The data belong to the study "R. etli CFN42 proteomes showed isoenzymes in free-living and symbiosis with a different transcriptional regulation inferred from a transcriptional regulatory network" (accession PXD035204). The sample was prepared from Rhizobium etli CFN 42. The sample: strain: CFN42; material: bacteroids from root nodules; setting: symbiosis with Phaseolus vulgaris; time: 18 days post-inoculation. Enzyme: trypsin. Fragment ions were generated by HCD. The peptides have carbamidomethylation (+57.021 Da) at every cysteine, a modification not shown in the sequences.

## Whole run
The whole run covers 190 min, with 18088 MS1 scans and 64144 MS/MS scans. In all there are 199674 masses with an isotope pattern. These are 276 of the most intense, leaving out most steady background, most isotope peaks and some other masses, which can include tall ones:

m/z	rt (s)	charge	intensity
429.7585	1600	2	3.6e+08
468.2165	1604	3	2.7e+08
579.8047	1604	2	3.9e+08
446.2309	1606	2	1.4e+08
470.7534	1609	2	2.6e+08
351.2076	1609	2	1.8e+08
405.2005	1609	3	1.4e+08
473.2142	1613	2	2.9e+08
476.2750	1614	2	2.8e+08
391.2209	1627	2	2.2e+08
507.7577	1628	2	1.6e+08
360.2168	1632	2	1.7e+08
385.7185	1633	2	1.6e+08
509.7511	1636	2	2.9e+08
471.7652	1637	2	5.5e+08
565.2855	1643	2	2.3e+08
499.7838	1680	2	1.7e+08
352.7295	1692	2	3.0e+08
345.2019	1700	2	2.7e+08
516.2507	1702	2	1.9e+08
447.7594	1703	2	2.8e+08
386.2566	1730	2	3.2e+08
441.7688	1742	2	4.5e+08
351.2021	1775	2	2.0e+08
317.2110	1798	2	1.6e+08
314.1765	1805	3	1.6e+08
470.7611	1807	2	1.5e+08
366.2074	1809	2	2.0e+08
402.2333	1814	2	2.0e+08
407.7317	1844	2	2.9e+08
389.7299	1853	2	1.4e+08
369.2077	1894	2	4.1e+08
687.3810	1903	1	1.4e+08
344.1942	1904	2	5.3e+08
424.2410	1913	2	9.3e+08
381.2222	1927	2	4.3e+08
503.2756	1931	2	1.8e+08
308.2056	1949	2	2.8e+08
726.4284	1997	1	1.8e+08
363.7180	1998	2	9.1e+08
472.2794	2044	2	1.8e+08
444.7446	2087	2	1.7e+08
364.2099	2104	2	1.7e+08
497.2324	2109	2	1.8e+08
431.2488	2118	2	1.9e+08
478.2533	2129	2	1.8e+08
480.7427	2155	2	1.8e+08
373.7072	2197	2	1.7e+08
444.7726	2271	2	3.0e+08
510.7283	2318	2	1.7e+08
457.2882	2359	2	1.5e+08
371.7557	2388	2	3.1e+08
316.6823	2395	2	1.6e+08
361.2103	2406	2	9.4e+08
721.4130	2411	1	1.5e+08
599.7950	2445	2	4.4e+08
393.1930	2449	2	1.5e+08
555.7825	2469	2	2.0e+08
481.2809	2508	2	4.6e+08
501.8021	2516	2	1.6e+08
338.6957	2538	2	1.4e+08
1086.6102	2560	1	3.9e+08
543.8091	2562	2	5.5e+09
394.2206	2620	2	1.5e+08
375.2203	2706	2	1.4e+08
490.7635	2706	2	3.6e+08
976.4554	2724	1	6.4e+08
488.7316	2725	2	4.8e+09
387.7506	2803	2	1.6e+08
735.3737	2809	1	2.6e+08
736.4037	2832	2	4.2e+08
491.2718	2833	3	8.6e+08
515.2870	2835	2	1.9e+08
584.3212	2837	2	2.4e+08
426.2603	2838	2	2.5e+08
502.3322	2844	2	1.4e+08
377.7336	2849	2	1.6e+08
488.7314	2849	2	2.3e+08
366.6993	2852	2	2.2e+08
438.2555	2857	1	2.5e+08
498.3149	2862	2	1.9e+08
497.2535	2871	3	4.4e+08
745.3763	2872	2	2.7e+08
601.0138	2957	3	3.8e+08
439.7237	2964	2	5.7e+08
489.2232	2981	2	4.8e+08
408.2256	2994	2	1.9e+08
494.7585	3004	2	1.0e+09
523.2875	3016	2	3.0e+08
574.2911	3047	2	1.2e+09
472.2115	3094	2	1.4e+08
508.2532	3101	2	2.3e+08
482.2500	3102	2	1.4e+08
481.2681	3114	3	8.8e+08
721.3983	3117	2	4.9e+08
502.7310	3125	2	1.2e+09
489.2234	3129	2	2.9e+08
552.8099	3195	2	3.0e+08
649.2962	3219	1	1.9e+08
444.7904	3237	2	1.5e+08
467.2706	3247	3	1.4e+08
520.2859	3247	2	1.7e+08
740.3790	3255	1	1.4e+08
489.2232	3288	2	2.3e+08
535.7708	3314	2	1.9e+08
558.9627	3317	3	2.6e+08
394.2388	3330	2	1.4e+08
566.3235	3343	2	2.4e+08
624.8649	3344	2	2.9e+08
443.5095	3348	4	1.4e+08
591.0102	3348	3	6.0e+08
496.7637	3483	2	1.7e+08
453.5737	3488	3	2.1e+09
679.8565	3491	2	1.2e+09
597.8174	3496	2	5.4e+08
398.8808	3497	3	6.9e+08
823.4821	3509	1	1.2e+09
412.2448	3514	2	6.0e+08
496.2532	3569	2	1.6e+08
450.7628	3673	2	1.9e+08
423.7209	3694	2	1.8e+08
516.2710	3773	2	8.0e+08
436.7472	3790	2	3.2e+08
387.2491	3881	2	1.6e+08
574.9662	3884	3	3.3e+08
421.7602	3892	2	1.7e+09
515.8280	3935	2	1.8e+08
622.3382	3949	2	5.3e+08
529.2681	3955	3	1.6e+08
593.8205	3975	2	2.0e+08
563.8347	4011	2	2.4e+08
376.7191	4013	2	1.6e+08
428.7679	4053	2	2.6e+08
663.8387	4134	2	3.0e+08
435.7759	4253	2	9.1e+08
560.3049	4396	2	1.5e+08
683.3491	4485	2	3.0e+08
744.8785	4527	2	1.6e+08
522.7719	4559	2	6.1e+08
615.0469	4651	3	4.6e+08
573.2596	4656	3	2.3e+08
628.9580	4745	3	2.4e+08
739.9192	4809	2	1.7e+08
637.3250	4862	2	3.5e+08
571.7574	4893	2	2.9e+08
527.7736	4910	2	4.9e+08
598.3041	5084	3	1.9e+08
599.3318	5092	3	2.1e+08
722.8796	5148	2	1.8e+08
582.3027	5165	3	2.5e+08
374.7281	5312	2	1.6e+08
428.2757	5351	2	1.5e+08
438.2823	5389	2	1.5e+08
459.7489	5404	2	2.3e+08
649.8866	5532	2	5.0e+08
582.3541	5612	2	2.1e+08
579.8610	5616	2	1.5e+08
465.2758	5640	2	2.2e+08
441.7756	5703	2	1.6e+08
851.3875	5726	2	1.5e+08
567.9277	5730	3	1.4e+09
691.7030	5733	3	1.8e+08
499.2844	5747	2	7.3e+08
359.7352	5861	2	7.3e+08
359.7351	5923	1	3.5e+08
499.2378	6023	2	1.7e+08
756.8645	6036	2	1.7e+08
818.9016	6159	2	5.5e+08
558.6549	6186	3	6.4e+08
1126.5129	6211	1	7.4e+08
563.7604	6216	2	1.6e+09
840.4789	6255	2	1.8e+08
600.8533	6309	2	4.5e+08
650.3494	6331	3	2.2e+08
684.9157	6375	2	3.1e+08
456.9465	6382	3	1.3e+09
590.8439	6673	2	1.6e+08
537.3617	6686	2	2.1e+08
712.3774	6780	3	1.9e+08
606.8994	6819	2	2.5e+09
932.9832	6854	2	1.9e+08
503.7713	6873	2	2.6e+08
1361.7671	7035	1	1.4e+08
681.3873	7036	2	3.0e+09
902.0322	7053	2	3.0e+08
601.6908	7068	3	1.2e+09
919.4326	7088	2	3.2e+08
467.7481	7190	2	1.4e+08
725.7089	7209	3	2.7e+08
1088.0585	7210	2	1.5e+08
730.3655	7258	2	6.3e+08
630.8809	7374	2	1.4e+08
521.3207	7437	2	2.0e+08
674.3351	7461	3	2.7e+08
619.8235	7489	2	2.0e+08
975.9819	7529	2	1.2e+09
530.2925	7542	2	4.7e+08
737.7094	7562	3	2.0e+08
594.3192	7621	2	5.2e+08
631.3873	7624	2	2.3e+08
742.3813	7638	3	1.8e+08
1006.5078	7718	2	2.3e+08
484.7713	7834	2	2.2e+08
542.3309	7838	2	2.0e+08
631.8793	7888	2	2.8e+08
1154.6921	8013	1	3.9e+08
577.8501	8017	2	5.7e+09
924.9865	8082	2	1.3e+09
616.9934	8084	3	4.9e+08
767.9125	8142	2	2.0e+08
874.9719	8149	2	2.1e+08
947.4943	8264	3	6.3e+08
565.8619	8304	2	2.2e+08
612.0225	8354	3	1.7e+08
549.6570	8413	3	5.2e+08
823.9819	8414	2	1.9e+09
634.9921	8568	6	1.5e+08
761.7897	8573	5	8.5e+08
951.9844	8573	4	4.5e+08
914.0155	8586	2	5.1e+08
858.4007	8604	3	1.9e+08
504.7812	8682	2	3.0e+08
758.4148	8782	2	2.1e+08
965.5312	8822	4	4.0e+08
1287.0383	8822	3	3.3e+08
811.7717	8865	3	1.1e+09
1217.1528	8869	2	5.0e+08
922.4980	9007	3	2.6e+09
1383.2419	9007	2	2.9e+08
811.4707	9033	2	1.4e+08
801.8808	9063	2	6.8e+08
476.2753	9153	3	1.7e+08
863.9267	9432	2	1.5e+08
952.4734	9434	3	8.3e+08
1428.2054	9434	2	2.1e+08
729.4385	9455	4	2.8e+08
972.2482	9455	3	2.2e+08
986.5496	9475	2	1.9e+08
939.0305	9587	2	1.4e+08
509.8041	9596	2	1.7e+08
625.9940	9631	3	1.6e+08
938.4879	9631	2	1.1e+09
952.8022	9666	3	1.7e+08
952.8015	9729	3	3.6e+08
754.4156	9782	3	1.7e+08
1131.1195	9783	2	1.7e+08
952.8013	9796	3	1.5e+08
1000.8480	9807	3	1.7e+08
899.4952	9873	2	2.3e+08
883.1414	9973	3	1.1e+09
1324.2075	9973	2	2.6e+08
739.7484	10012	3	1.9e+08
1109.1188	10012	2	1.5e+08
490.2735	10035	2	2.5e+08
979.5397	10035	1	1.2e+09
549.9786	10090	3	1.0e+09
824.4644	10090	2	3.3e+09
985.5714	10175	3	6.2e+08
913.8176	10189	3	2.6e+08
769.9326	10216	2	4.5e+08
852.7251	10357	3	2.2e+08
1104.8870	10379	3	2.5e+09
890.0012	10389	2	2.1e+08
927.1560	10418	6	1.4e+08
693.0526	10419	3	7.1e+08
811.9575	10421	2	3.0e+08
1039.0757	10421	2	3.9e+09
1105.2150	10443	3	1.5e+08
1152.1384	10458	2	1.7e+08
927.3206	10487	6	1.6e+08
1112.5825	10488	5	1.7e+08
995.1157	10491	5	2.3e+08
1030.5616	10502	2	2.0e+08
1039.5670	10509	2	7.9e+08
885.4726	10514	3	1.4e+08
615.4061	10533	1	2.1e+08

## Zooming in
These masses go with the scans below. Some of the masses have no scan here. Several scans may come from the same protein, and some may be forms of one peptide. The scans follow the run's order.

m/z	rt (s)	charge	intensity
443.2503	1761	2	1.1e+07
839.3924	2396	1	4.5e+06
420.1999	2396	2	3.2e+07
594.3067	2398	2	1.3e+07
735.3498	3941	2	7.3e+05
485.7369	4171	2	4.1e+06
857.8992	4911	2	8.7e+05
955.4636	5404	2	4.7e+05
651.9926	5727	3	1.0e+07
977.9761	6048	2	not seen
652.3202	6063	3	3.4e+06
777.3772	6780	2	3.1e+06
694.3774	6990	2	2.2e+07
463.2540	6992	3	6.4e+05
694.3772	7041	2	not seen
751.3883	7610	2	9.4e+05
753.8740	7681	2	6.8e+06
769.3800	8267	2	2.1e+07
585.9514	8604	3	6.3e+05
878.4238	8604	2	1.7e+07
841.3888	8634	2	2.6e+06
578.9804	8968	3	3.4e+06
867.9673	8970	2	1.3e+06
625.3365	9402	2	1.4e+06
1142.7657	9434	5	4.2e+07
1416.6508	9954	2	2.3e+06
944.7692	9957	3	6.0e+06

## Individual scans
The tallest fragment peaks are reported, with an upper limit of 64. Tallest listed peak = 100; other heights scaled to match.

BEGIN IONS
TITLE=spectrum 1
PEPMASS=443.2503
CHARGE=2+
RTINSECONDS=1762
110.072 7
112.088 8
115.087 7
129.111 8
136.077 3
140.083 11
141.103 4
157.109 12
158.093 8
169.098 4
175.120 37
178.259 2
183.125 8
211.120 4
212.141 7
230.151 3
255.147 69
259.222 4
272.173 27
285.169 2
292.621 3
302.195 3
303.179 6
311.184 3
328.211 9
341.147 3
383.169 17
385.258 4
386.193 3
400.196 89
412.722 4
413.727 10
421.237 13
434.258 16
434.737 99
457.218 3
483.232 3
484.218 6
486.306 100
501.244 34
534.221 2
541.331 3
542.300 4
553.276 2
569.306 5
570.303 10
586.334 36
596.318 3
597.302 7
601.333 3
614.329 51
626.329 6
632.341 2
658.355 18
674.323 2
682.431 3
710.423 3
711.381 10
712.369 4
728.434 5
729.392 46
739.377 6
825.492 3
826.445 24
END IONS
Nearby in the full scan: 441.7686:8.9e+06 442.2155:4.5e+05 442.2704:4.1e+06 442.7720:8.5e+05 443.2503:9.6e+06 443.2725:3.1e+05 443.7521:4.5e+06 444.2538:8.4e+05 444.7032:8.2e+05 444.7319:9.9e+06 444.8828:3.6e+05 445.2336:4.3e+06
What each peak is: 175.12 (y1 +R); 272.17 (y2 +P); 385.26 (y3 +I); 486.31 (y4 +T); 601.33 (y5 +D); 658.36 (y6 +G); 729.39 (y7 +A); 285.17 (b3 +RAG); 400.20 (b4 +D); 501.24 (b5 +T); 614.33 (b6 +I); 711.38 (b7 +P); 157.11 (y1-H2O); 158.09 (y1-NH3); 255.15 (y2-NH3); 712.37 (y7-NH3); 211.12 (b2-NH3); 383.17 (b4-NH3); 483.23 (b5-H2O); 484.22 (b5-NH3); 596.32 (b6-H2O); 597.30 (b6-NH3); 586.33 (a6); 434.74 (p-NH3²⁺); 112.09 (imm R-NH3)
Matches:
* RAGDTIPR (prob. 0.99)
From: Probable two-component response regulator protein (RHE_CH03010, Q2K5V9)

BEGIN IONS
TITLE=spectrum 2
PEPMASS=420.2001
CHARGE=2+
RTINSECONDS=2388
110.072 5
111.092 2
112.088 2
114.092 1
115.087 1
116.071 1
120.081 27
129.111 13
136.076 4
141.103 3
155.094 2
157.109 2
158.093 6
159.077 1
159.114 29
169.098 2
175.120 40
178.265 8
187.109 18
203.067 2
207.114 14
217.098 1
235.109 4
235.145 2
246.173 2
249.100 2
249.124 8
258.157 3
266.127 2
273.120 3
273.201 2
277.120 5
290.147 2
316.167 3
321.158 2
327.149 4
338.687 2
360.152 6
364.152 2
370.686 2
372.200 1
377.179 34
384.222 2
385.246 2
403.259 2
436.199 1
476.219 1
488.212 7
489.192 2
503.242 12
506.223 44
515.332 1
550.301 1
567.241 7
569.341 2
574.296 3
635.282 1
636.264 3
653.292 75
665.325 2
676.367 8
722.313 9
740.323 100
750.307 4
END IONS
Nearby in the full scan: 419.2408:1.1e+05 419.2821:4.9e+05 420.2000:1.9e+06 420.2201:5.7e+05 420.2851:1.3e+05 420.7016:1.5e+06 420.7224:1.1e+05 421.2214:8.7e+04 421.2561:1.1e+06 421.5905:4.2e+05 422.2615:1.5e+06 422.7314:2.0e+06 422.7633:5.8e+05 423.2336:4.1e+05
What each peak is: 175.12 (y1 +R); 290.15 (y2 +D); 377.18 (y3 +S); 506.22 (y4 +E); 653.29 (y5 +F); 327.15 (y5²⁺); 740.32 (y6 +S); 187.11 (b2 +VS); 157.11 (y1-H2O); 158.09 (y1-NH3); 273.12 (y2-NH3); 360.15 (y3-NH3); 488.21 (y4-H2O); 489.19 (y4-NH3); 635.28 (y5-H2O); 636.26 (y5-NH3); 722.31 (y6-H2O); 169.10 (b2-H2O); 316.17 (b3-H2O); 159.11 (a2); 203.07 (int. SD); 207.11 (int. SF-CO); 217.10 (int. SF-H2O); 235.11 (int. SF); 249.12 (int. FE-CO); 277.12 (int. FE); 364.15 (int. SFE); 112.09 (imm R-NH3); 120.08 (imm F)
Matches:
* VSFESDR (prob. 0.99)
From: Tol-Pal system protein TolB (tolB, Q2K4L8)

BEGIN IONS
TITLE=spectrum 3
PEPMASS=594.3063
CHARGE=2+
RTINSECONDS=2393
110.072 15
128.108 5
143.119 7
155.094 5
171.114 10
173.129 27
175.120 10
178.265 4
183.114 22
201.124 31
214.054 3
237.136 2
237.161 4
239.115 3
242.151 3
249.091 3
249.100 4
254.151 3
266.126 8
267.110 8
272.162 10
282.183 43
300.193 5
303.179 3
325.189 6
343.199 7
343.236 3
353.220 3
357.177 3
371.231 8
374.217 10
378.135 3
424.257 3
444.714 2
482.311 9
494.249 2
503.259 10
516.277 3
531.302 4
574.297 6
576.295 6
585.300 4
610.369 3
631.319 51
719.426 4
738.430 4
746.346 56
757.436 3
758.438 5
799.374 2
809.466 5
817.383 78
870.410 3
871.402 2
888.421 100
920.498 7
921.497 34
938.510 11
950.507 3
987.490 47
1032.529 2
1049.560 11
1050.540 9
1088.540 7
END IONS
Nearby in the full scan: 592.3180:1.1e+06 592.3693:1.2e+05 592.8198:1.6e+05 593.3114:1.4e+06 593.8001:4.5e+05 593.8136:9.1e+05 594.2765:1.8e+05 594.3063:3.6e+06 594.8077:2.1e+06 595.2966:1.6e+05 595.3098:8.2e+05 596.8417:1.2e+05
What each peak is: 175.12 (y1 +R); 303.18 (y2 +Q); 374.22 (y3 +A); 503.26 (y4 +E); 574.30 (y5 +A); 631.32 (y6 +G); 746.35 (y7 +D); 817.38 (y8 +A); 888.42 (y9 +A); 444.71 (y9²⁺); 987.49 (y10 +V); 494.25 (y10²⁺); 1088.54 (y11 +T); 201.12 (b2 +VT); 300.19 (b3 +V); 371.23 (b4 +A); 799.37 (y8-H2O); 870.41 (y9-H2O); 871.40 (y9-NH3); 183.11 (b2-H2O); 282.18 (b3-H2O); 353.22 (b4-H2O); 424.26 (b5-H2O); 173.13 (a2); 343.24 (a4); 585.30 (p-H2O²⁺); 143.12 (int. VA-CO); 171.11 (int. VA); 242.15 (int. VAA); 254.15 (int. TVA-H2O); 272.16 (int. TVA); 343.20 (int. TVAA); 357.18 (int. VAAD)
Matches:
* VTVAADGAEAQR (prob. 0.99)
From: Probable two-component response regulator protein (RHE_CH03010, Q2K5V9)

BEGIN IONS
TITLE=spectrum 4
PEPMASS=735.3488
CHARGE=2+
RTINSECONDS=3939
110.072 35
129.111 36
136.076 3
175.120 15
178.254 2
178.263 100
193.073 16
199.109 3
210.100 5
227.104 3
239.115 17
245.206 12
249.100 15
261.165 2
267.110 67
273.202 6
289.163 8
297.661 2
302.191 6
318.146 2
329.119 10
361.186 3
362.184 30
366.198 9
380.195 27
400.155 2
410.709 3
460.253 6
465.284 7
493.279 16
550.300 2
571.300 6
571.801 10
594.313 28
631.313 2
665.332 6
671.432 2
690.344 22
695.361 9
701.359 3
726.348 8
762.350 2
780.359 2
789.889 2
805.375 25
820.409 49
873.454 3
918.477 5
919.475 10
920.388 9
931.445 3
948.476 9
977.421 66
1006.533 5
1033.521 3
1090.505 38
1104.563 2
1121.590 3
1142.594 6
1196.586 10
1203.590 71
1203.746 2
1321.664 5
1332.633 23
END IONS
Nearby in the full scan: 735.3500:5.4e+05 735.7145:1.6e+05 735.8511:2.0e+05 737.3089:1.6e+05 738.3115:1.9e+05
What each peak is: 175.12 (y1 +R); 361.19 (y3 +GE); 460.25 (y4 +V); 690.34 (y6 +TE); 805.38 (y7 +D); 977.42 (y9 +GN[+0.9840]); 1090.51 (y10 +I); 1203.59 (y11 +L); 1332.63 (y12 +E); 267.11 (b2 +HE); 380.20 (b3 +L); 493.28 (b4 +I); 550.30 (b5 +G); 665.33 (b6 +N[+0.9840]); 780.36 (b7 +D); 249.10 (b2-H2O); 362.18 (b3-H2O); 762.35 (b7-H2O); 239.12 (a2); 465.28 (a4); 726.35 (p-H2O²⁺); 110.07 (imm H)
Matches:
* HELIGN[+0.9840]DTEVGER (prob. 0.99)
From: Probable two-component response regulator protein (RHE_CH03010, Q2K5V9)

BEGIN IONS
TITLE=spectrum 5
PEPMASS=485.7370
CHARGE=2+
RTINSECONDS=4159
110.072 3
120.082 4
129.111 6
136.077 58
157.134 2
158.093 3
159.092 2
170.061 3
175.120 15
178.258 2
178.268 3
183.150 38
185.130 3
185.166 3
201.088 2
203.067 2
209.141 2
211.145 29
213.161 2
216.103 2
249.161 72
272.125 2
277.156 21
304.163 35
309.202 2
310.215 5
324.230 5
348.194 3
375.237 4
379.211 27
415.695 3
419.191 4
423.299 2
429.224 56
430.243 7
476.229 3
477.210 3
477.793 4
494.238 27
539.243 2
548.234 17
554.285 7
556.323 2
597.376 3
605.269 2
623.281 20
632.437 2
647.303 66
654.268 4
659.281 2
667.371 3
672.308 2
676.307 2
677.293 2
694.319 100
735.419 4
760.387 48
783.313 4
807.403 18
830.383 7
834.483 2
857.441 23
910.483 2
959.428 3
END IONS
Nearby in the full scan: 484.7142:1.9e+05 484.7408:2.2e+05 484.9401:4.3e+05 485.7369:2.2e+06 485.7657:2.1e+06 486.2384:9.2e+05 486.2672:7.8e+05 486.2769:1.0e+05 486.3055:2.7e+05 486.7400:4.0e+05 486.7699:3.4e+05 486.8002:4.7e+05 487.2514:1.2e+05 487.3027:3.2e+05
What each peak is: 175.12 (y1 +R); 379.21 (y3 +GF); 494.24 (y4 +N[+0.9840]); 623.28 (y5 +E); 694.32 (y6 +A); 807.40 (y7 +L); 277.16 (b2 +YL); 348.19 (b3 +A); 158.09 (y1-NH3); 476.23 (y4-H2O); 477.21 (y4-NH3); 605.27 (y5-H2O); 676.31 (y6-H2O); 677.29 (y6-NH3); 249.16 (a2); 157.13 (int. LA-CO); 185.13 (int. LA); 201.09 (int. AE); 120.08 (imm F); 136.08 (imm Y)
Matches:
* YLAEN[+0.9840]GFR (prob. 0.99)
From: Probable two-component response regulator protein (RHE_CH03010, Q2K5V9)

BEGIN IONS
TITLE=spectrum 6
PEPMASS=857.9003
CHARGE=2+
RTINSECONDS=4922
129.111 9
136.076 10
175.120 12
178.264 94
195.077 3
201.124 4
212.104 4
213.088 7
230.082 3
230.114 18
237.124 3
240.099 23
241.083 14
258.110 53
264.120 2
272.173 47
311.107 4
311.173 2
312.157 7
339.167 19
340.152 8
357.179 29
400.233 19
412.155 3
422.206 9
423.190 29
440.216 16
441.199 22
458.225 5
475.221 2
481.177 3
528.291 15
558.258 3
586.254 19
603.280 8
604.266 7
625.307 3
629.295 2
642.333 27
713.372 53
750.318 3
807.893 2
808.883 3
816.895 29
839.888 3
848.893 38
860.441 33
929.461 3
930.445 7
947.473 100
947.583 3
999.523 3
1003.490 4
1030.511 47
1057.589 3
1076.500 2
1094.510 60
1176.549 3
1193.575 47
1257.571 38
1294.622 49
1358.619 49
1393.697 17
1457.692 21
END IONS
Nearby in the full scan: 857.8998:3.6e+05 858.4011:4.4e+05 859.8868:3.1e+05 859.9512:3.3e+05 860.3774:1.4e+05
What each peak is: 175.12 (y1 +R); 272.17 (y2 +P); 400.23 (y3 +Q); 528.29 (y4 +Q); 642.33 (y5 +N); 713.37 (y6 +A); 860.44 (y7 +F); 947.47 (y8 +S); 1094.51 (y9 +M[+15.9949]); 1257.57 (y10 +Y); 629.30 (y10²⁺); 1358.62 (y11 +T); 1457.69 (y12 +V); 258.11 (b2 +QE); 357.18 (b3 +V); 458.23 (b4 +T); 625.31 (y5-NH3); 422.21 (y7-NH3²⁺); 929.46 (y8-H2O); 930.45 (y8-NH3); 1030.51 (y9-CH4SO); 1076.50 (y9-H2O); 1193.58 (y10-CH4SO); 1294.62 (y11-CH4SO); 1393.70 (y12-CH4SO); 240.10 (b2-H2O); 241.08 (b2-NH3); 339.17 (b3-H2O); 340.15 (b3-NH3); 440.22 (b4-H2O); 441.20 (b4-NH3); 603.28 (b5-H2O); 604.27 (b5-NH3); 750.32 (b6-H2O); 230.11 (a2); 848.89 (p-H2O²⁺); 201.12 (int. VT); 311.11 (int. YM[+15.9949]); 412.16 (int. TYM[+15.9949]); 136.08 (imm Y)
Matches:
* QEVTYM[+15.9949]SFANQQPR (prob. 0.99)
From: Tol-Pal system protein TolB (tolB, Q2K4L8)

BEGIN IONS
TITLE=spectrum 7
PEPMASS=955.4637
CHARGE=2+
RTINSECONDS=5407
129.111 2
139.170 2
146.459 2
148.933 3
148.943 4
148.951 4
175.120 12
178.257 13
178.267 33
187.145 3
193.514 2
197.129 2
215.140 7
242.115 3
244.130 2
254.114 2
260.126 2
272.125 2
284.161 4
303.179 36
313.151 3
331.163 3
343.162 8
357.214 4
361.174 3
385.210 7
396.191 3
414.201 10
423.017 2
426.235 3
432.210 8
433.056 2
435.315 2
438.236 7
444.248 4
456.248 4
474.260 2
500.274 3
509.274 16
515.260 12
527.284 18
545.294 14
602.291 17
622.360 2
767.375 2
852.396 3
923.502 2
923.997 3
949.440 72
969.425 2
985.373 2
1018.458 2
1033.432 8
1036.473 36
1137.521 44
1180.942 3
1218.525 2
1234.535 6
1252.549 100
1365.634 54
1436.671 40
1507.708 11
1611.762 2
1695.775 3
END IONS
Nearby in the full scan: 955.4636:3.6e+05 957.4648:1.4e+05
What each peak is: 175.12 (y1 +R); 303.18 (y3 +GA); 515.26 (y5 +PD); 602.29 (y6 +S); 852.40 (y8 +SY); 949.44 (y9 +P); 1036.47 (y10 +S); 1137.52 (y11 +T); 1252.55 (y12 +D); 1365.63 (y13 +I); 1436.67 (y14 +A); 1507.71 (y15 +A); 1695.78 (y17 +ST); 215.14 (b2 +LT); 474.26 (b5 +STA); 545.29 (b6 +A); 1018.46 (y10-H2O); 1234.54 (y12-H2O); 197.13 (b2-H2O); 284.16 (b3-H2O); 385.21 (b4-H2O); 456.25 (b5-H2O); 527.28 (b6-H2O); 187.15 (a2); 242.12 (int. STA-H2O); 244.13 (int. TAA); 254.11 (int. SPS-H2O); 260.13 (int. STA); 272.13 (int. SPS); 331.16 (int. STAA); 357.21 (int. TAAI); 361.17 (int. TSTA)
Matches:
* LTSTAAIDTSPSYSPDGAR (prob. 0.99)
From: Tol-Pal system protein TolB (tolB, Q2K4L8)

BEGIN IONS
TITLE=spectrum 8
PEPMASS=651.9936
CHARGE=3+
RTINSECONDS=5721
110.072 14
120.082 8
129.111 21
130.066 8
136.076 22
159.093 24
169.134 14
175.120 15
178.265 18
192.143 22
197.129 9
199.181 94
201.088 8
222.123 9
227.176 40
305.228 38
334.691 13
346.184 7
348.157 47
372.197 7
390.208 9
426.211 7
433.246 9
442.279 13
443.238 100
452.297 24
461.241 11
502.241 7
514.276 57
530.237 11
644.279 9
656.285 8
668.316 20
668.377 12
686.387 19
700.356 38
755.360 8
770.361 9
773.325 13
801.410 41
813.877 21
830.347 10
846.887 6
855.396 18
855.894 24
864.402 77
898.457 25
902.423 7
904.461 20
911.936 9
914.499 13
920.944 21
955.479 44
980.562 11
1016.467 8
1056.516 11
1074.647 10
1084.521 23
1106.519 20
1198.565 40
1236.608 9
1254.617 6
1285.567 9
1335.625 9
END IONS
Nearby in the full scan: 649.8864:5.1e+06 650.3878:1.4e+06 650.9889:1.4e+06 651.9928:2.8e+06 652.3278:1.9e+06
What each peak is: 175.12 (y1 +R); 346.18 (y3 +NG); 443.24 (y4 +P); 222.12 (y4²⁺); 514.28 (y5 +A); 700.36 (y6 +W); 801.41 (y7 +T); 898.46 (y8 +P); 955.48 (y9 +G); 1084.52 (y10 +E); 1198.57 (y11 +N); 1335.63 (y12 +H); 668.32 (y12²⁺); 770.36 (y14²⁺ +GF); 813.88 (y15²⁺ +S); 864.40 (y16²⁺ +T); 920.94 (y17²⁺ +L); 227.18 (b2 +IL); 1056.52 (b10); 1254.62 (b12 +PT); 426.21 (y4-NH3); 855.40 (y16-H2O²⁺); 855.89 (y16-NH3²⁺); 911.94 (y17-H2O²⁺); 1236.61 (b12-H2O); 199.18 (a2); 110.07 (imm H); 120.08 (imm F); 159.09 (imm W)
Matches:
* ILTSGFHNEGPTWAPNGR (prob. 0.99)
From: Tol-Pal system protein TolB (tolB, Q2K4L8)

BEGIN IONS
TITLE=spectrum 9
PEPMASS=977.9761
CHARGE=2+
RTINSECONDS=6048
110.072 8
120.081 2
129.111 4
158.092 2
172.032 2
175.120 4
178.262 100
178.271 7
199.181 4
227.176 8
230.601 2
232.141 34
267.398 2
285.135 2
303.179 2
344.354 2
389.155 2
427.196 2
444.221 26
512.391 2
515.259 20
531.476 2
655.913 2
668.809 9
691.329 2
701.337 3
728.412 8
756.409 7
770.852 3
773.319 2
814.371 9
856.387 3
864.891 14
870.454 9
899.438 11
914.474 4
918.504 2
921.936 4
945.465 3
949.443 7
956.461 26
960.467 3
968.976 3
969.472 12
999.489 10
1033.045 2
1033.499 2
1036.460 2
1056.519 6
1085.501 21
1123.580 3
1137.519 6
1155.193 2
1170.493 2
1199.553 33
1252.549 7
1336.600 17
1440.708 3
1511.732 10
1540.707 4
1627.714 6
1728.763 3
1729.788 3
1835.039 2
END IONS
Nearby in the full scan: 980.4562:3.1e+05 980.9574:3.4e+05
Relative to scan 8, the neutral mass is about 0.98 Da heavier. Shared peaks include that scan's b2, b10 and y1. Moved by the same mass: that scan's y4 to 444.22, y5 to 515.26, y6 to 701.34, y8 to 899.44, y9 to 956.46.
What each peak is: 175.12 (y1 +R); 232.14 (y2 +G); 444.22 (y4 +PN[+0.9840]); 515.26 (y5 +A); 701.34 (y6 +W); 899.44 (y8 +PT); 956.46 (y9 +G); 1085.50 (y10 +E); 1199.55 (y11 +N); 1336.60 (y12 +H); 668.81 (y12²⁺); 1540.71 (y14 +GF); 770.85 (y14²⁺); 1627.71 (y15 +S); 814.37 (y15²⁺); 1728.76 (y16 +T); 864.89 (y16²⁺); 227.18 (b2 +IL); 756.41 (b7); 870.45 (b8 +N); 999.49 (b9 +E); 1056.52 (b10 +G); 1440.71 (b13 +PTW); 1511.73 (b14 +A); 158.09 (y1-NH3); 427.20 (y4-NH3); 856.39 (y16-NH3²⁺); 199.18 (a2); 728.41 (a7); 968.98 (p-H2O²⁺); 969.47 (p-NH3²⁺); 285.14 (int. FH); 110.07 (imm H); 120.08 (imm F)
Matches:
* ILTSGFHNEGPTWAPN[+0.9840]GR (prob. 0.99)
From: Tol-Pal system protein TolB (tolB, Q2K4L8)

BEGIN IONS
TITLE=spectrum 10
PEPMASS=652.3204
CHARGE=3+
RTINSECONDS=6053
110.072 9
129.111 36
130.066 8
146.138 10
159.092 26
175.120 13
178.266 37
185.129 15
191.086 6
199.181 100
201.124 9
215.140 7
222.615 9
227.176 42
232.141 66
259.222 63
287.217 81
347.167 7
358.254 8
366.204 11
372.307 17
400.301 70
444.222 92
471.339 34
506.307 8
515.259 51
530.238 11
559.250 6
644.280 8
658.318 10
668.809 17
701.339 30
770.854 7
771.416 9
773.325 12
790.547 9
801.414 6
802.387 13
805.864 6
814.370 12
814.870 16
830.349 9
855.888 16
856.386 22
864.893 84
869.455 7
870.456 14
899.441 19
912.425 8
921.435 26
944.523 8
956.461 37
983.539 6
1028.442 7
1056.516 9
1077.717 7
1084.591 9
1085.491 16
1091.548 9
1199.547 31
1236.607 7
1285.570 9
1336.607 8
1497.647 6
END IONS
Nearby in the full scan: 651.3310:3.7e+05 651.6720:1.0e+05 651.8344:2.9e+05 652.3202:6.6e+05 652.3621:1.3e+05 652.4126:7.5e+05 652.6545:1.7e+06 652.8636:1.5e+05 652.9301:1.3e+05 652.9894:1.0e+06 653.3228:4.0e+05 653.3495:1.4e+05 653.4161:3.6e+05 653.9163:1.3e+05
The same neutral mass as scan 9, in a different charge state and at about the same time. The peaks in common include that scan's y8, y9, y11, y12, y12²⁺, y14²⁺, y15²⁺ and y16²⁺.
What each peak is: 175.12 (y1 +R); 232.14 (y2 +G); 347.17 (y3 +N[+0.9840]); 444.22 (y4 +P); 222.62 (y4²⁺); 515.26 (y5 +A); 701.34 (y6 +W); 802.39 (y7 +T); 899.44 (y8 +P); 956.46 (y9 +G); 1199.55 (y11 +NE); 1336.61 (y12 +H); 668.81 (y12²⁺); 770.85 (y14²⁺ +GF); 814.37 (y15²⁺ +S); 864.89 (y16²⁺ +T); 921.44 (y17²⁺ +L); 227.18 (b2 +IL); 870.46 (b8); 1056.52 (b10 +EG); 855.89 (y16-H2O²⁺); 856.39 (y16-NH3²⁺); 912.43 (y17-H2O²⁺); 1236.61 (b12-H2O); 199.18 (a2); 215.14 (int. LT); 110.07 (imm H); 159.09 (imm W); 814.87 (y15²⁺ 13C)
Matches:
* ILTSGFHNEGPTWAPN[+0.9840]GR (prob. 0.99)
From: Tol-Pal system protein TolB (tolB, Q2K4L8)

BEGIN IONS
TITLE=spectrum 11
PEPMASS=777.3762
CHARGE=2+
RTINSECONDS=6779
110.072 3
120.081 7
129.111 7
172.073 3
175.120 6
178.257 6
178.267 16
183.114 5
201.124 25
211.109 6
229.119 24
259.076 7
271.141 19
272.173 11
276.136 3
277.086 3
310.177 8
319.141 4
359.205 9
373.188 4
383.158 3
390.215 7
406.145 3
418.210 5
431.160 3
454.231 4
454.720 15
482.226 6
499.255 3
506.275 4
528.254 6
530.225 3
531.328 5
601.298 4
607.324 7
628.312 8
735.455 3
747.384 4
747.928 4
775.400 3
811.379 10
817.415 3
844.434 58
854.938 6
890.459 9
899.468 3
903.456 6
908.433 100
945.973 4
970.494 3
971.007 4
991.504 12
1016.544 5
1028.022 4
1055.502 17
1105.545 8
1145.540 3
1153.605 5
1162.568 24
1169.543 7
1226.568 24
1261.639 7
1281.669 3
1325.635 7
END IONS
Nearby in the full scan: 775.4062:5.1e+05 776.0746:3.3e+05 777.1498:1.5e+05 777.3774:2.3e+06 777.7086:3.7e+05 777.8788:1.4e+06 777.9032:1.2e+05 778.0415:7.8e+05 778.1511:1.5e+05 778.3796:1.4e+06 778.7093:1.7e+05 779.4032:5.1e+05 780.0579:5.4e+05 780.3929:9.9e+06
What each peak is: 175.12 (y1 +R); 272.17 (y2 +P); 359.21 (y3 +S); 506.28 (y4 +F); 607.32 (y5 +T); 811.38 (y7 +GM[+15.9949]); 908.43 (y8 +P); 454.72 (y8²⁺); 1055.50 (y9 +F); 528.25 (y9²⁺); 1169.54 (y10 +N); 1226.57 (y11 +G); 1325.64 (y12 +V); 229.12 (b2 +EV); 499.26 (b5 +VGN); 747.38 (y7-CH4SO); 844.43 (y8-CH4SO); 991.50 (y9-CH4SO); 1105.55 (y10-CH4SO); 1162.57 (y11-CH4SO); 1261.64 (y12-CH4SO); 211.11 (b2-H2O); 310.18 (b3-H2O); 482.23 (b5-NH3); 628.31 (b6-H2O); 201.12 (a2); 172.07 (int. GN); 271.14 (int. VGN); 319.14 (int. GNF); 418.21 (int. VGNF); 120.08 (imm F)
Matches:
* EVVGNFPGM[+15.9949]TFSPR (prob. 0.99)
From: Tol-Pal system protein TolB (tolB, Q2K4L8)

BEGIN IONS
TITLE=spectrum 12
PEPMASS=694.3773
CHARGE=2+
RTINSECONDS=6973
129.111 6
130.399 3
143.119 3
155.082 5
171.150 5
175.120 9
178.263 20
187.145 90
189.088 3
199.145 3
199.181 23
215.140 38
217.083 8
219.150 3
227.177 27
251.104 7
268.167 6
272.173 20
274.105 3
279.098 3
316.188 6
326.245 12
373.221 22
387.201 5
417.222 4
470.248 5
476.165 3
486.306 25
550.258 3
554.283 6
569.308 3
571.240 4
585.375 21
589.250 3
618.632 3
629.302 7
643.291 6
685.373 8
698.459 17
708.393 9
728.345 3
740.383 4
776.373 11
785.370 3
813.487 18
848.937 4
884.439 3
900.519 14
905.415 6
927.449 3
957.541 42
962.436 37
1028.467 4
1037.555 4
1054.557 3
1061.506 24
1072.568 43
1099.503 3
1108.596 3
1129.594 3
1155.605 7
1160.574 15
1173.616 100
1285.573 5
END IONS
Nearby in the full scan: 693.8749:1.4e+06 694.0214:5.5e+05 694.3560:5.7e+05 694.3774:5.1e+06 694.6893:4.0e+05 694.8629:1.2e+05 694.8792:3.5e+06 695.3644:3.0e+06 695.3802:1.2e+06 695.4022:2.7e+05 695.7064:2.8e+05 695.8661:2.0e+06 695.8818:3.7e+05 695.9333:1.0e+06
What each peak is: 175.12 (y1 +R); 272.17 (y2 +P); 373.22 (y3 +T); 486.31 (y4 +L); 585.38 (y5 +V); 698.46 (y6 +L); 813.49 (y7 +D); 900.52 (y8 +S); 957.54 (y9 +G); 1072.57 (y10 +D); 1173.62 (y11 +T); 215.14 (b2 +TL); 316.19 (b3 +T); 1054.56 (y10-H2O); 1155.61 (y11-H2O); 785.37 (b8-H2O); 884.44 (b9-H2O); 187.15 (a2); 685.37 (p-H2O²⁺); 189.09 (int. TD-CO); 217.08 (int. TD); 274.11 (int. TDG)
Matches:
* TLTDGSDLVLTPR (prob. 0.99)
From: Tol-Pal system protein TolB (tolB, Q2K4L8)
Apparently also in the isolation window: LIVVGEFGGQPDR/2 at m/z 693.87, with 227.18 (b2); 326.25 (b3); 387.20 (y3); 629.30 (y6); 776.37 (y7); 905.42 (y8); 962.44 (y9); 1061.51 (y10); 1160.57 (y11)

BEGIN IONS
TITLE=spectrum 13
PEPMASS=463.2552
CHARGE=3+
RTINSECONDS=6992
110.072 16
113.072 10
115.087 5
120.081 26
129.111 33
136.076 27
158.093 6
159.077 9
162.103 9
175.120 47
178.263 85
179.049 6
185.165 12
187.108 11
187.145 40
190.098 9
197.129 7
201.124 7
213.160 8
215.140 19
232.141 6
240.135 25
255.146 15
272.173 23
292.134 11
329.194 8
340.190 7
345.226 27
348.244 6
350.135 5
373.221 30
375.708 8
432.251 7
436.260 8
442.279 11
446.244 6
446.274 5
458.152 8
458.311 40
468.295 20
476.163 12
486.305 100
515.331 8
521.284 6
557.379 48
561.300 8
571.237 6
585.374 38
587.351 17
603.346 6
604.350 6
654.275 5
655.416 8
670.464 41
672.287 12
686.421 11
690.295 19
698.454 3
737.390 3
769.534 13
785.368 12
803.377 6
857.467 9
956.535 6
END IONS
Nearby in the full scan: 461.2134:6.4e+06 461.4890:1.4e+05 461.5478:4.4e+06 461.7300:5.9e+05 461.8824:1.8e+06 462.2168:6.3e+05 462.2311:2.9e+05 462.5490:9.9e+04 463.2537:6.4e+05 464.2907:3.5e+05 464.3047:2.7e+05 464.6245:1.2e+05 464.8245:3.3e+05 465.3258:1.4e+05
Same neutral mass as scan 12, at another charge and at about the same time. The peaks in common include that scan's b2, y1, y2, y3, y4, y5 and y6.
What each peak is: 175.12 (y1 +R); 272.17 (y2 +P); 373.22 (y3 +T); 486.31 (y4 +L); 585.37 (y5 +V); 698.45 (y6 +L); 215.14 (b2 +TL); 690.30 (b7); 803.38 (b8 +L); 158.09 (y1-NH3); 255.15 (y2-NH3); 468.30 (y4-H2O); 197.13 (b2-H2O); 672.29 (b7-H2O); 785.37 (b8-H2O); 187.15 (a2)
Matches:
* TLTDGSDLVLTPR (prob. 0.99)
From: Tol-Pal system protein TolB (tolB, Q2K4L8)

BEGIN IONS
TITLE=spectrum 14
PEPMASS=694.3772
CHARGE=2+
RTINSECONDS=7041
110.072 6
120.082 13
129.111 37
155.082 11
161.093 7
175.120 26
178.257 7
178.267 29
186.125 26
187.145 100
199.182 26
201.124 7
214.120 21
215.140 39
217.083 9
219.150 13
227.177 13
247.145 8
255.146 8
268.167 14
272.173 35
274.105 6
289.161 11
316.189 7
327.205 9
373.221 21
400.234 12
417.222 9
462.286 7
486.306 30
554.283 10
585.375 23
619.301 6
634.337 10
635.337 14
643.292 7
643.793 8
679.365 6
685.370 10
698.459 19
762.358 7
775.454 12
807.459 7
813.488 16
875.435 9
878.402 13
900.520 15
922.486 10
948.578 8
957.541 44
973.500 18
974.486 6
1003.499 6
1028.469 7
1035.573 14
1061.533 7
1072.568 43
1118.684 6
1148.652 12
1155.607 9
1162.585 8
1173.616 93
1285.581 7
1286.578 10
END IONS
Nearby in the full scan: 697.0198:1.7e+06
Same precursor as scan 12. The peaks in common include that scan's y4, y5, y6, y7, y8, y9, y10 and y11.
What each peak is: 175.12 (y1 +R); 272.17 (y2 +P); 373.22 (y3 +T); 486.31 (y4 +L); 585.38 (y5 +V); 698.46 (y6 +L); 813.49 (y7 +D); 900.52 (y8 +S); 957.54 (y9 +G); 1072.57 (y10 +D); 1173.62 (y11 +T); 215.14 (b2 +TL); 316.19 (b3 +T); 255.15 (y2-NH3); 1155.61 (y11-H2O); 635.34 (y12-NH3²⁺); 187.15 (a2); 685.37 (p-H2O²⁺); 217.08 (int. TD); 274.11 (int. TDG)
Matches:
* TLTDGSDLVLTPR (prob. 0.99)
From: Tol-Pal system protein TolB (tolB, Q2K4L8)

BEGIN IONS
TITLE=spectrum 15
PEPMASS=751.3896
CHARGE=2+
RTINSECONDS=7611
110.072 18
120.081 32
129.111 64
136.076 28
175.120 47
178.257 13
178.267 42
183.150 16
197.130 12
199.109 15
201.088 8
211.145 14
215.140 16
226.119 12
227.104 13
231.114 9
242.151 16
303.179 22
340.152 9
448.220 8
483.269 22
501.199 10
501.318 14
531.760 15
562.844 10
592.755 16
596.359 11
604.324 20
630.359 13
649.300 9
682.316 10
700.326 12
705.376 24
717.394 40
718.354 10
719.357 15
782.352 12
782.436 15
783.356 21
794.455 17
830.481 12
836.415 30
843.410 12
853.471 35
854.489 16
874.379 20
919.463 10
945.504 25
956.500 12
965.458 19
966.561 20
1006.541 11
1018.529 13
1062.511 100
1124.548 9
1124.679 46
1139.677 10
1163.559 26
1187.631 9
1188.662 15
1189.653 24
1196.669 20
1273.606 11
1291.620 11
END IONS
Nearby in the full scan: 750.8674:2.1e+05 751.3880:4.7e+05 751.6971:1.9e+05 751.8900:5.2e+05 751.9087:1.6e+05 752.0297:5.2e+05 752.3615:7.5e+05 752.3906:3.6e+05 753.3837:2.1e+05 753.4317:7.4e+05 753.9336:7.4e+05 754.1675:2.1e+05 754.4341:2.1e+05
What each peak is: none
Matches: unidentified

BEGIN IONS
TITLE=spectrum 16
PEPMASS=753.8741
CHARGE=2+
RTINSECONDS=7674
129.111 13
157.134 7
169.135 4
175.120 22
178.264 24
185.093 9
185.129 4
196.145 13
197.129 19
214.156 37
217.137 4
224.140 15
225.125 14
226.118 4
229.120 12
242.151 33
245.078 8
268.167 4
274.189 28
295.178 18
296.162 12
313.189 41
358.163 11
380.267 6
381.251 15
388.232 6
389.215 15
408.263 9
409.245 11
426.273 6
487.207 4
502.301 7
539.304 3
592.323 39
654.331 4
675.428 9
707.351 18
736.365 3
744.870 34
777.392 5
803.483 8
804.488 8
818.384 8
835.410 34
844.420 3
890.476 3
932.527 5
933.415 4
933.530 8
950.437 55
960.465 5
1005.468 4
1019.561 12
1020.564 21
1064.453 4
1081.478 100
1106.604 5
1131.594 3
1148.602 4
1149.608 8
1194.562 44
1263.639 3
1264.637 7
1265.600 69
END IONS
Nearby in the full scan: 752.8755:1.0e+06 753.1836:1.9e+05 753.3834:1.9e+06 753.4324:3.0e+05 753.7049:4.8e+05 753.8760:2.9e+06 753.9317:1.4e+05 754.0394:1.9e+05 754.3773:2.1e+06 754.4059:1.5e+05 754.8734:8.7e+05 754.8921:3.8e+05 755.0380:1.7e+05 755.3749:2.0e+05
What each peak is: 175.12 (y1 +R); 274.19 (y2 +V); 388.23 (y3 +N); 592.32 (y5 +GF); 707.35 (y6 +D); 835.41 (y7 +Q); 950.44 (y8 +D); 1081.48 (y9 +M); 1194.56 (y10 +I); 1265.60 (y11 +A); 242.15 (b2 +QL); 313.19 (b3 +A); 426.27 (b4 +I); 818.38 (y7-NH3); 933.42 (y8-NH3); 1064.45 (y9-NH3); 224.14 (b2-H2O); 225.13 (b2-NH3); 295.18 (b3-H2O); 296.16 (b3-NH3); 408.26 (b4-H2O); 409.25 (b4-NH3); 539.30 (b5-H2O); 654.33 (b6-H2O); 214.16 (a2); 744.87 (p-H2O²⁺); 157.13 (int. LA-CO); 185.13 (int. LA)
Matches:
* QLAIMDQDGFNVR (prob. 0.99)
From: Tol-Pal system protein TolB (tolB, Q2K4L8)

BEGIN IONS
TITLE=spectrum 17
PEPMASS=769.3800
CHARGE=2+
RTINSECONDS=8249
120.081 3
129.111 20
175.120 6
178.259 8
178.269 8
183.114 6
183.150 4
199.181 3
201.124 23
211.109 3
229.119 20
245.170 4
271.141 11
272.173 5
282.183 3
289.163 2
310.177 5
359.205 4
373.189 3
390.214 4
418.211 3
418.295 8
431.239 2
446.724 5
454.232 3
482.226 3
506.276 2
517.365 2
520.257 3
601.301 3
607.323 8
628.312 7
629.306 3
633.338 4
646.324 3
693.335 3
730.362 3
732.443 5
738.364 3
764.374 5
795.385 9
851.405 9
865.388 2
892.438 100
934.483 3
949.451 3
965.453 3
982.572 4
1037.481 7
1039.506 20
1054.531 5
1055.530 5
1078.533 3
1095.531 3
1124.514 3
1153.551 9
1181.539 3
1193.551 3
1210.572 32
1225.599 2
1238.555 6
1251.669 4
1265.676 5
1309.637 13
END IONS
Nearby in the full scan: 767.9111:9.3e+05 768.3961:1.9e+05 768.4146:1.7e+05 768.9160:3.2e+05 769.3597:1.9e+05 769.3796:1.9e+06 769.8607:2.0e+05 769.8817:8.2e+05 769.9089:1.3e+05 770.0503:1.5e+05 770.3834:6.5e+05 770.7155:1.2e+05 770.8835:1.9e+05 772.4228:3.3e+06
Relative to scan 11, this peptide measures about 15.99 Da lighter. Recurring here: that scan's b2, y1, y2, y3, y4 and y5. Moved by the same mass, divided by the ion's charge: scan 11's y7 to 795.39, y8 to 892.44, y8²⁺ to 446.72, y9 to 1039.51, y9²⁺ to 520.26.
What each peak is: 175.12 (y1 +R); 272.17 (y2 +P); 359.21 (y3 +S); 506.28 (y4 +F); 607.32 (y5 +T); 738.36 (y6 +M); 795.39 (y7 +G); 892.44 (y8 +P); 446.72 (y8²⁺); 1039.51 (y9 +F); 520.26 (y9²⁺); 1153.55 (y10 +N); 1210.57 (y11 +G); 1309.64 (y12 +V); 229.12 (b2 +EV); 646.32 (b6); 1193.55 (y11-NH3); 211.11 (b2-H2O); 310.18 (b3-H2O); 482.23 (b5-NH3); 628.31 (b6-H2O); 201.12 (a2); 271.14 (int. VGN); 418.21 (int. VGNF); 120.08 (imm F)
Matches:
* EVVGNFPGMTFSPR (prob. 0.99)
From: Tol-Pal system protein TolB (tolB, Q2K4L8)
Apparently also in the isolation window: DLAGGSWSAFDAAGGR/2 at m/z 769.36, with 289.16 (y3); 431.24 (y5); 693.34 (y7); 764.37 (y8); 851.41 (y9); 1037.48 (y10); 1124.51 (y11); 1181.54 (y12); 1238.56 (y13)

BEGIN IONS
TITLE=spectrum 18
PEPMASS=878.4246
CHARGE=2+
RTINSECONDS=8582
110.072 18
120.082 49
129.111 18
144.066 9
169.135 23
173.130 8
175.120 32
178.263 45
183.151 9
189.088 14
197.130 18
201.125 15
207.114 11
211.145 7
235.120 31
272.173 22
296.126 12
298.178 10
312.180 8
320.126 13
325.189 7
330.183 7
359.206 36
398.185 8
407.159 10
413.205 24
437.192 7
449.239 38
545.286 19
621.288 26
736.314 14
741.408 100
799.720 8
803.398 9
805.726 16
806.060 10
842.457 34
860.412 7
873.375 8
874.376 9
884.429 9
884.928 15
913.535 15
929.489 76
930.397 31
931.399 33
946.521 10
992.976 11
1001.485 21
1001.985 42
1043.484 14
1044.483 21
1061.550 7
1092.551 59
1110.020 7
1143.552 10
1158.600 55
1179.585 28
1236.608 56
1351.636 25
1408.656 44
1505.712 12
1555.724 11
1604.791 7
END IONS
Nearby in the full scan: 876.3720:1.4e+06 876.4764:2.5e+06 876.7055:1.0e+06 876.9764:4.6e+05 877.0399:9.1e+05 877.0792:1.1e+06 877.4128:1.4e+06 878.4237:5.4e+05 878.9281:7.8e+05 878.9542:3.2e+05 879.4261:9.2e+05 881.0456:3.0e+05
What each peak is: 175.12 (y1 +R); 272.17 (y2 +P); 359.21 (y3 +S); 545.29 (y4 +W); 741.41 (y6 +PV); 842.46 (y7 +T); 929.49 (y8 +S); 1092.55 (y9 +Y); 1179.59 (y10 +S); 1236.61 (y11 +G); 1351.64 (y12 +D); 1408.66 (y13 +G); 1555.72 (y14 +F); 201.13 (b2 +IS); 330.18 (b3-H2O); 173.13 (a2); 169.14 (int. PV-CO); 189.09 (int. ST); 197.13 (int. PV); 298.18 (int. TPV); 320.13 (int. FGD); 407.16 (int. SFGD); 120.08 (imm F)
Matches:
* ISFGDGSYSTPVWSPR (prob. 0.99)
From: Tol-Pal system protein TolB (tolB, Q2K4L8)

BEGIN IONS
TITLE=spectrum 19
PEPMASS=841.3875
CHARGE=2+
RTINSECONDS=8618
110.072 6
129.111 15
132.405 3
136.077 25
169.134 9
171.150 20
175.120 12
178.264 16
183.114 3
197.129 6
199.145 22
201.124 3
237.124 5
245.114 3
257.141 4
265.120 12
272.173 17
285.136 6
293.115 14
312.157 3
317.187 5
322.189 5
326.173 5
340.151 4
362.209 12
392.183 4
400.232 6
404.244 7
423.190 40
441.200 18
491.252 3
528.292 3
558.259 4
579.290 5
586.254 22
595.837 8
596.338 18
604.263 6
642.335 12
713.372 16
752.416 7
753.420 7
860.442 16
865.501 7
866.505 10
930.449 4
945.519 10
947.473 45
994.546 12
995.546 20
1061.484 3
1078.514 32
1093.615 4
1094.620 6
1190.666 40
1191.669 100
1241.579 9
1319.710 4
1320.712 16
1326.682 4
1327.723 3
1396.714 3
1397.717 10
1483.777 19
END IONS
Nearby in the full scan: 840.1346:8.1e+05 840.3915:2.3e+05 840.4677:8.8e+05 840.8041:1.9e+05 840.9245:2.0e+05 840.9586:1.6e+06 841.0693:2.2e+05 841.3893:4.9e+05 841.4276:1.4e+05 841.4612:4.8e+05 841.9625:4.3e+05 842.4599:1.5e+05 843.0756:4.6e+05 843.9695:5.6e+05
Compared with scan 6, the neutral mass is about 33.03 Da lighter. Shared peaks include scan 6's y1, y2, y3, y4, y5, y6, y7 and y8.
What each peak is: 175.12 (y1 +R); 272.17 (y2 +P); 400.23 (y3 +Q); 528.29 (y4 +Q); 642.34 (y5 +N); 713.37 (y6 +A); 860.44 (y7 +F); 947.47 (y8 +S); 1078.51 (y9 +M); 1241.58 (y10 +Y); 340.15 (b3 +[-17.0265]-QEV); 441.20 (b4 +T); 604.26 (b5 +Y); 930.45 (y8-NH3); 1061.48 (y9-NH3); 423.19 (b4-H2O); 586.25 (b5-H2O); 312.16 (a3); 136.08 (imm Y)
Matches:
* [-17.0265]-QEVTYMSFANQQPR (prob. 0.99)
From: Tol-Pal system protein TolB (tolB, Q2K4L8)

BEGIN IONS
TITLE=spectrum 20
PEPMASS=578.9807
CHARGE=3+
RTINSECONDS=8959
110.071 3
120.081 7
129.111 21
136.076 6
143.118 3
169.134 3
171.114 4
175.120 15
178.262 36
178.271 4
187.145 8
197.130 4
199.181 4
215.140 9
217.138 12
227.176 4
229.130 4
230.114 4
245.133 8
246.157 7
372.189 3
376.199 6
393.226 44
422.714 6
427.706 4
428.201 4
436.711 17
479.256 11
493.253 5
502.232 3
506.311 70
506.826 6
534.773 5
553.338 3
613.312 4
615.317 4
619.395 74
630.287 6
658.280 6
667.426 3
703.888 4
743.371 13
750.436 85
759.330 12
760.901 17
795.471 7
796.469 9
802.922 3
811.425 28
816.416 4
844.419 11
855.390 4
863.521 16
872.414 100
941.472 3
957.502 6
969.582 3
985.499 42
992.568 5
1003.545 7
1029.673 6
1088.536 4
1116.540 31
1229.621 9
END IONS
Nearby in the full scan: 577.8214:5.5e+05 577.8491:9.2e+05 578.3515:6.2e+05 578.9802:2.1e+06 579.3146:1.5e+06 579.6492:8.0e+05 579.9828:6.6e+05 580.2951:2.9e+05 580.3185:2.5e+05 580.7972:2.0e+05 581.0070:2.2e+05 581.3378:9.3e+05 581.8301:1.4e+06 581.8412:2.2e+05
What each peak is: 175.12 (y1 +R); 246.16 (y2 +A); 393.23 (y3 +F); 506.31 (y4 +L); 619.40 (y5 +L); 750.44 (y6 +M); 863.52 (y7 +I); 992.57 (y8 +E); 760.90 (y12²⁺); 811.43 (y13²⁺ +T); 215.14 (b2 +LT); 615.32 (b5 +DRE); 743.37 (b6 +Q); 372.19 (b6²⁺); 872.41 (b7 +E); 436.71 (b7²⁺); 985.50 (b8 +I); 493.25 (b8²⁺); 1116.54 (b9 +M); 1229.62 (b10 +L); 229.13 (y2-NH3); 376.20 (y3-NH3); 197.13 (b2-H2O); 855.39 (b7-NH3); 427.71 (b7-H2O²⁺); 428.20 (b7-NH3²⁺); 187.15 (a2); 844.42 (a7); 957.50 (a8); 199.18 (int. LL-CO); 217.14 (int. IM-CO); 227.18 (int. LL); 245.13 (int. IM); 502.23 (int. QEIM); 120.08 (imm F)
Matches:
* LTDREQEIMLLFAR (prob. 0.99)
From: Probable two-component response regulator protein (RHE_CH03010, Q2K5V9)

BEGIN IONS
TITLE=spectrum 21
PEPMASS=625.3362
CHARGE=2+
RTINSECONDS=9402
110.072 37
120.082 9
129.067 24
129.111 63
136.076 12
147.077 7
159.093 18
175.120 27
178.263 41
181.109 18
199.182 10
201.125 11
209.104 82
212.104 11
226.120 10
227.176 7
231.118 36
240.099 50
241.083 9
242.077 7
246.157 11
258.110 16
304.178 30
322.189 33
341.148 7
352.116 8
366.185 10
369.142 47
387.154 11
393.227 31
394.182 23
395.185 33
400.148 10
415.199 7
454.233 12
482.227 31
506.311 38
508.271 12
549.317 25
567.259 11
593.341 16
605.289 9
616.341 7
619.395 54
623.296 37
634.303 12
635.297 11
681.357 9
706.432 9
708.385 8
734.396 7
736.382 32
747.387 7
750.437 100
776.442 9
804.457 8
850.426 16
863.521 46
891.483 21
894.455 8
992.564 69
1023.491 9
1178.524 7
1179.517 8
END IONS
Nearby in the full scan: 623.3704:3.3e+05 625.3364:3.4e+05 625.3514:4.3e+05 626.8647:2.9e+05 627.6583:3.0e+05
Relative to scan 20, the neutral mass is about 485.26 Da lighter. Shared peaks include scan 20's y1, y2, y3, y4, y5, y6, y7 and y8. Shifted by that mass: scan 20's b6 to 258.11 (b2 here), b7 to 387.15 (b3 here).
What each peak is: 175.12 (y1 +R); 246.16 (y2 +A); 393.23 (y3 +F); 506.31 (y4 +L); 619.40 (y5 +L); 750.44 (y6 +M); 863.52 (y7 +I); 992.56 (y8 +E); 258.11 (b2 +EQ); 387.15 (b3 +E); 240.10 (b2-H2O); 241.08 (b2-NH3); 369.14 (b3-H2O); 482.23 (b4-H2O); 120.08 (imm F)
Matches:
* EQEIMLLFAR (prob. 0.99)
From: Probable two-component response regulator protein (RHE_CH03010, Q2K5V9)

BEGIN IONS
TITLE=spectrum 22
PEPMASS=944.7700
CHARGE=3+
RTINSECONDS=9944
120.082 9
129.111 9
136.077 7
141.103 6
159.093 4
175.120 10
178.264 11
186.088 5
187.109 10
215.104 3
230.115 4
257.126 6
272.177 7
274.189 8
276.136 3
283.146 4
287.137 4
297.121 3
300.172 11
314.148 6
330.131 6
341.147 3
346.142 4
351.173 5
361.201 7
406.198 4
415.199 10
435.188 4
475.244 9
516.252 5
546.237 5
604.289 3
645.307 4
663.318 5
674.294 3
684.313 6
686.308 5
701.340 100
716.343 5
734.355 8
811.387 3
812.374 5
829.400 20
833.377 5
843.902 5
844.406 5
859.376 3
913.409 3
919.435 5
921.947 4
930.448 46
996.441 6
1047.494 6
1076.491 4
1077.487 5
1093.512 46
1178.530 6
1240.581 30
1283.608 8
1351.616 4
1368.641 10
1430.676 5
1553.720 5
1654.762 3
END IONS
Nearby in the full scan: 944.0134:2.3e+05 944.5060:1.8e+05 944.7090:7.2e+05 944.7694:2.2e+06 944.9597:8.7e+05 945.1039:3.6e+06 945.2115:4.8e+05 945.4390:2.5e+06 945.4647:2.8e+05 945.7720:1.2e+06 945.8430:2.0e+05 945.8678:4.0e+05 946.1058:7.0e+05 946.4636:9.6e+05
What each peak is: 175.12 (y1 +R); 361.20 (y2 +W); 475.24 (y3 +N); 604.29 (y4 +E); 701.34 (y5 +P); 351.17 (y5²⁺); 829.40 (y6 +Q); 930.45 (y7 +T); 1093.51 (y8 +Y); 1240.58 (y9 +F); 1368.64 (y10 +Q); 1553.72 (y12 +GQ); 1654.76 (y13 +T); 300.17 (b2 +LW); 415.20 (b3 +D); 516.25 (b4 +T); 663.32 (b5 +F); 734.36 (b6 +A); 919.44 (b8 +GQ); 1047.49 (b9 +Q); 1178.53 (b10 +M); 684.31 (y5-NH3); 811.39 (y6-H2O); 812.37 (y6-NH3); 406.20 (y6-H2O²⁺); 1076.49 (y8-NH3); 1351.62 (y10-NH3); 645.31 (b5-H2O); 716.34 (b6-H2O); 272.18 (a2); 186.09 (int. GQ); 230.12 (int. TQ); 257.13 (int. QQ); 276.14 (int. QF); 287.14 (int. TGQ); 314.15 (int. GQQ); 341.15 (int. PEN); 435.19 (int. DTFA); 120.08 (imm F); 136.08 (imm Y); 159.09 (imm W); 1077.49 (y8-NH3 13C)
Matches:
* LWDTFAGQQMTGQQFYTQPENWR (prob. 0.99)
From: Tol-Pal system protein TolB (tolB, Q2K4L8)

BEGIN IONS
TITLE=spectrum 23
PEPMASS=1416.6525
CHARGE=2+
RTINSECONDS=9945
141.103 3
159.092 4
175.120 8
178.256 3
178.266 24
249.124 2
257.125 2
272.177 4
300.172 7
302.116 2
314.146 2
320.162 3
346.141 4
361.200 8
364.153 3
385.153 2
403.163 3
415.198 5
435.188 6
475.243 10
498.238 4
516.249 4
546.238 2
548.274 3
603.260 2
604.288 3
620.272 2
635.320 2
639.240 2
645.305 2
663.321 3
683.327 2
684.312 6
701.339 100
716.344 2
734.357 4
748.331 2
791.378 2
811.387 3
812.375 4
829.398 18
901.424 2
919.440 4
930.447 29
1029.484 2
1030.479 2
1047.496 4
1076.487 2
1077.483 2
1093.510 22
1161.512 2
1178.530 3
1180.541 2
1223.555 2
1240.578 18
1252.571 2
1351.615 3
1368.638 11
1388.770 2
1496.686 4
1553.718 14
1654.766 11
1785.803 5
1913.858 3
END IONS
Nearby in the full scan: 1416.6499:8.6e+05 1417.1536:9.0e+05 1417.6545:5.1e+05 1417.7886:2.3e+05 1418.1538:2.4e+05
Same neutral mass as scan 22, at another charge and at about the same time. The peaks in common include scan 22's y5, y6, y7, y8, y9, y10, y12 and y13.
What each peak is: 175.12 (y1 +R); 361.20 (y2 +W); 475.24 (y3 +N); 604.29 (y4 +E); 701.34 (y5 +P); 829.40 (y6 +Q); 930.45 (y7 +T); 1093.51 (y8 +Y); 1240.58 (y9 +F); 1368.64 (y10 +Q); 1496.69 (y11 +Q); 1553.72 (y12 +G); 1654.77 (y13 +T); 1785.80 (y14 +M); 1913.86 (y15 +Q); 300.17 (b2 +LW); 415.20 (b3 +D); 516.25 (b4 +T); 663.32 (b5 +F); 734.36 (b6 +A); 791.38 (b7 +G); 919.44 (b8 +Q); 1047.50 (b9 +Q); 1178.53 (b10 +M); 683.33 (y5-H2O); 684.31 (y5-NH3); 811.39 (y6-H2O); 812.38 (y6-NH3); 1076.49 (y8-NH3); 1223.56 (y9-NH3); 1351.62 (y10-NH3); 498.24 (b4-H2O); 645.31 (b5-H2O); 716.34 (b6-H2O); 901.42 (b8-H2O); 1029.48 (b9-H2O); 1161.51 (b10-NH3); 272.18 (a2); 635.32 (a5); 249.12 (int. TF); 257.13 (int. QQ); 302.12 (int. WD); 314.15 (int. GQQ); 320.16 (int. TFA); 346.14 (int. DTF-H2O); 364.15 (int. DTF); 385.15 (int. WDT-H2O); 403.16 (int. WDT); 435.19 (int. DTFA); 159.09 (imm W); 1030.48 (b9-H2O 13C); 1077.48 (y8-NH3 13C)
Matches:
* LWDTFAGQQMTGQQFYTQPENWR (prob. 0.99)
From: Tol-Pal system protein TolB (tolB, Q2K4L8)

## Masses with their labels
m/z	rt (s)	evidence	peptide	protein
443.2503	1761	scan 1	RAGDTIPR	Probable two-component response regulator protein (Q2K5V9)
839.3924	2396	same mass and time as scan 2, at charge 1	VSFESDR	tolB
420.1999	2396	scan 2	VSFESDR	tolB
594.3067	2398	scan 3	VTVAADGAEAQR	Probable two-component response regulator protein (Q2K5V9)
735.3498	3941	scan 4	HELIGN[+0.9840]DTEVGER	Probable two-component response regulator protein (Q2K5V9)
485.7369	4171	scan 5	YLAEN[+0.9840]GFR	Probable two-component response regulator protein (Q2K5V9)
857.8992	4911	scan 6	QEVTYM[+15.9949]SFANQQPR	tolB
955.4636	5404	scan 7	LTSTAAIDTSPSYSPDGAR	tolB
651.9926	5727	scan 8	ILTSGFHNEGPTWAPNGR	tolB
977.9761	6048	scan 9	ILTSGFHNEGPTWAPN[+0.9840]GR	tolB
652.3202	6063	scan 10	ILTSGFHNEGPTWAPN[+0.9840]GR	tolB
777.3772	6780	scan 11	EVVGNFPGM[+15.9949]TFSPR	tolB
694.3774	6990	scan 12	TLTDGSDLVLTPR	tolB
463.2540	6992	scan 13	TLTDGSDLVLTPR	tolB
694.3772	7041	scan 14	TLTDGSDLVLTPR	tolB
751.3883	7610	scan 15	unassigned	-
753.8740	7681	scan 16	QLAIMDQDGFNVR	tolB
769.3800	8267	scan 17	EVVGNFPGMTFSPR	tolB
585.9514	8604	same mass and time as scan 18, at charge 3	ISFGDGSYSTPVWSPR	tolB
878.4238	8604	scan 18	ISFGDGSYSTPVWSPR	tolB
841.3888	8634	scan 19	[-17.0265]-QEVTYMSFANQQPR	tolB
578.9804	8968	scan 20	LTDREQEIMLLFAR	Probable two-component response regulator protein (Q2K5V9)
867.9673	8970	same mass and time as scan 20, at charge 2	LTDREQEIMLLFAR	Probable two-component response regulator protein (Q2K5V9)
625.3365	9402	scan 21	EQEIMLLFAR	Probable two-component response regulator protein (Q2K5V9)
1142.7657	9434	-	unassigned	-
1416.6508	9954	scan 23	LWDTFAGQQMTGQQFYTQPENWR	tolB
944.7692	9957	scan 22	LWDTFAGQQMTGQQFYTQPENWR	tolB

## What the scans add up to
- Scans 1, 3, 4, 5, 20 and 21: 6 peptides of Probable two-component response regulator protein (RHE_CH03010, Q2K5V9). These scans cover residues 30-49 and 163-197 of its 233 residues.
- Scans 2, 6, 7, 8, 9, 10, 11, 12, 13, 14, 16, 17, 18, 19, 22 and 23: 9 peptides of Tol-Pal system protein TolB (tolB, Q2K4L8). These scans cover residues 123-145, 185-210, 216-229, 241-254, 287-312, 331-346 and 374-391 of its 436 residues.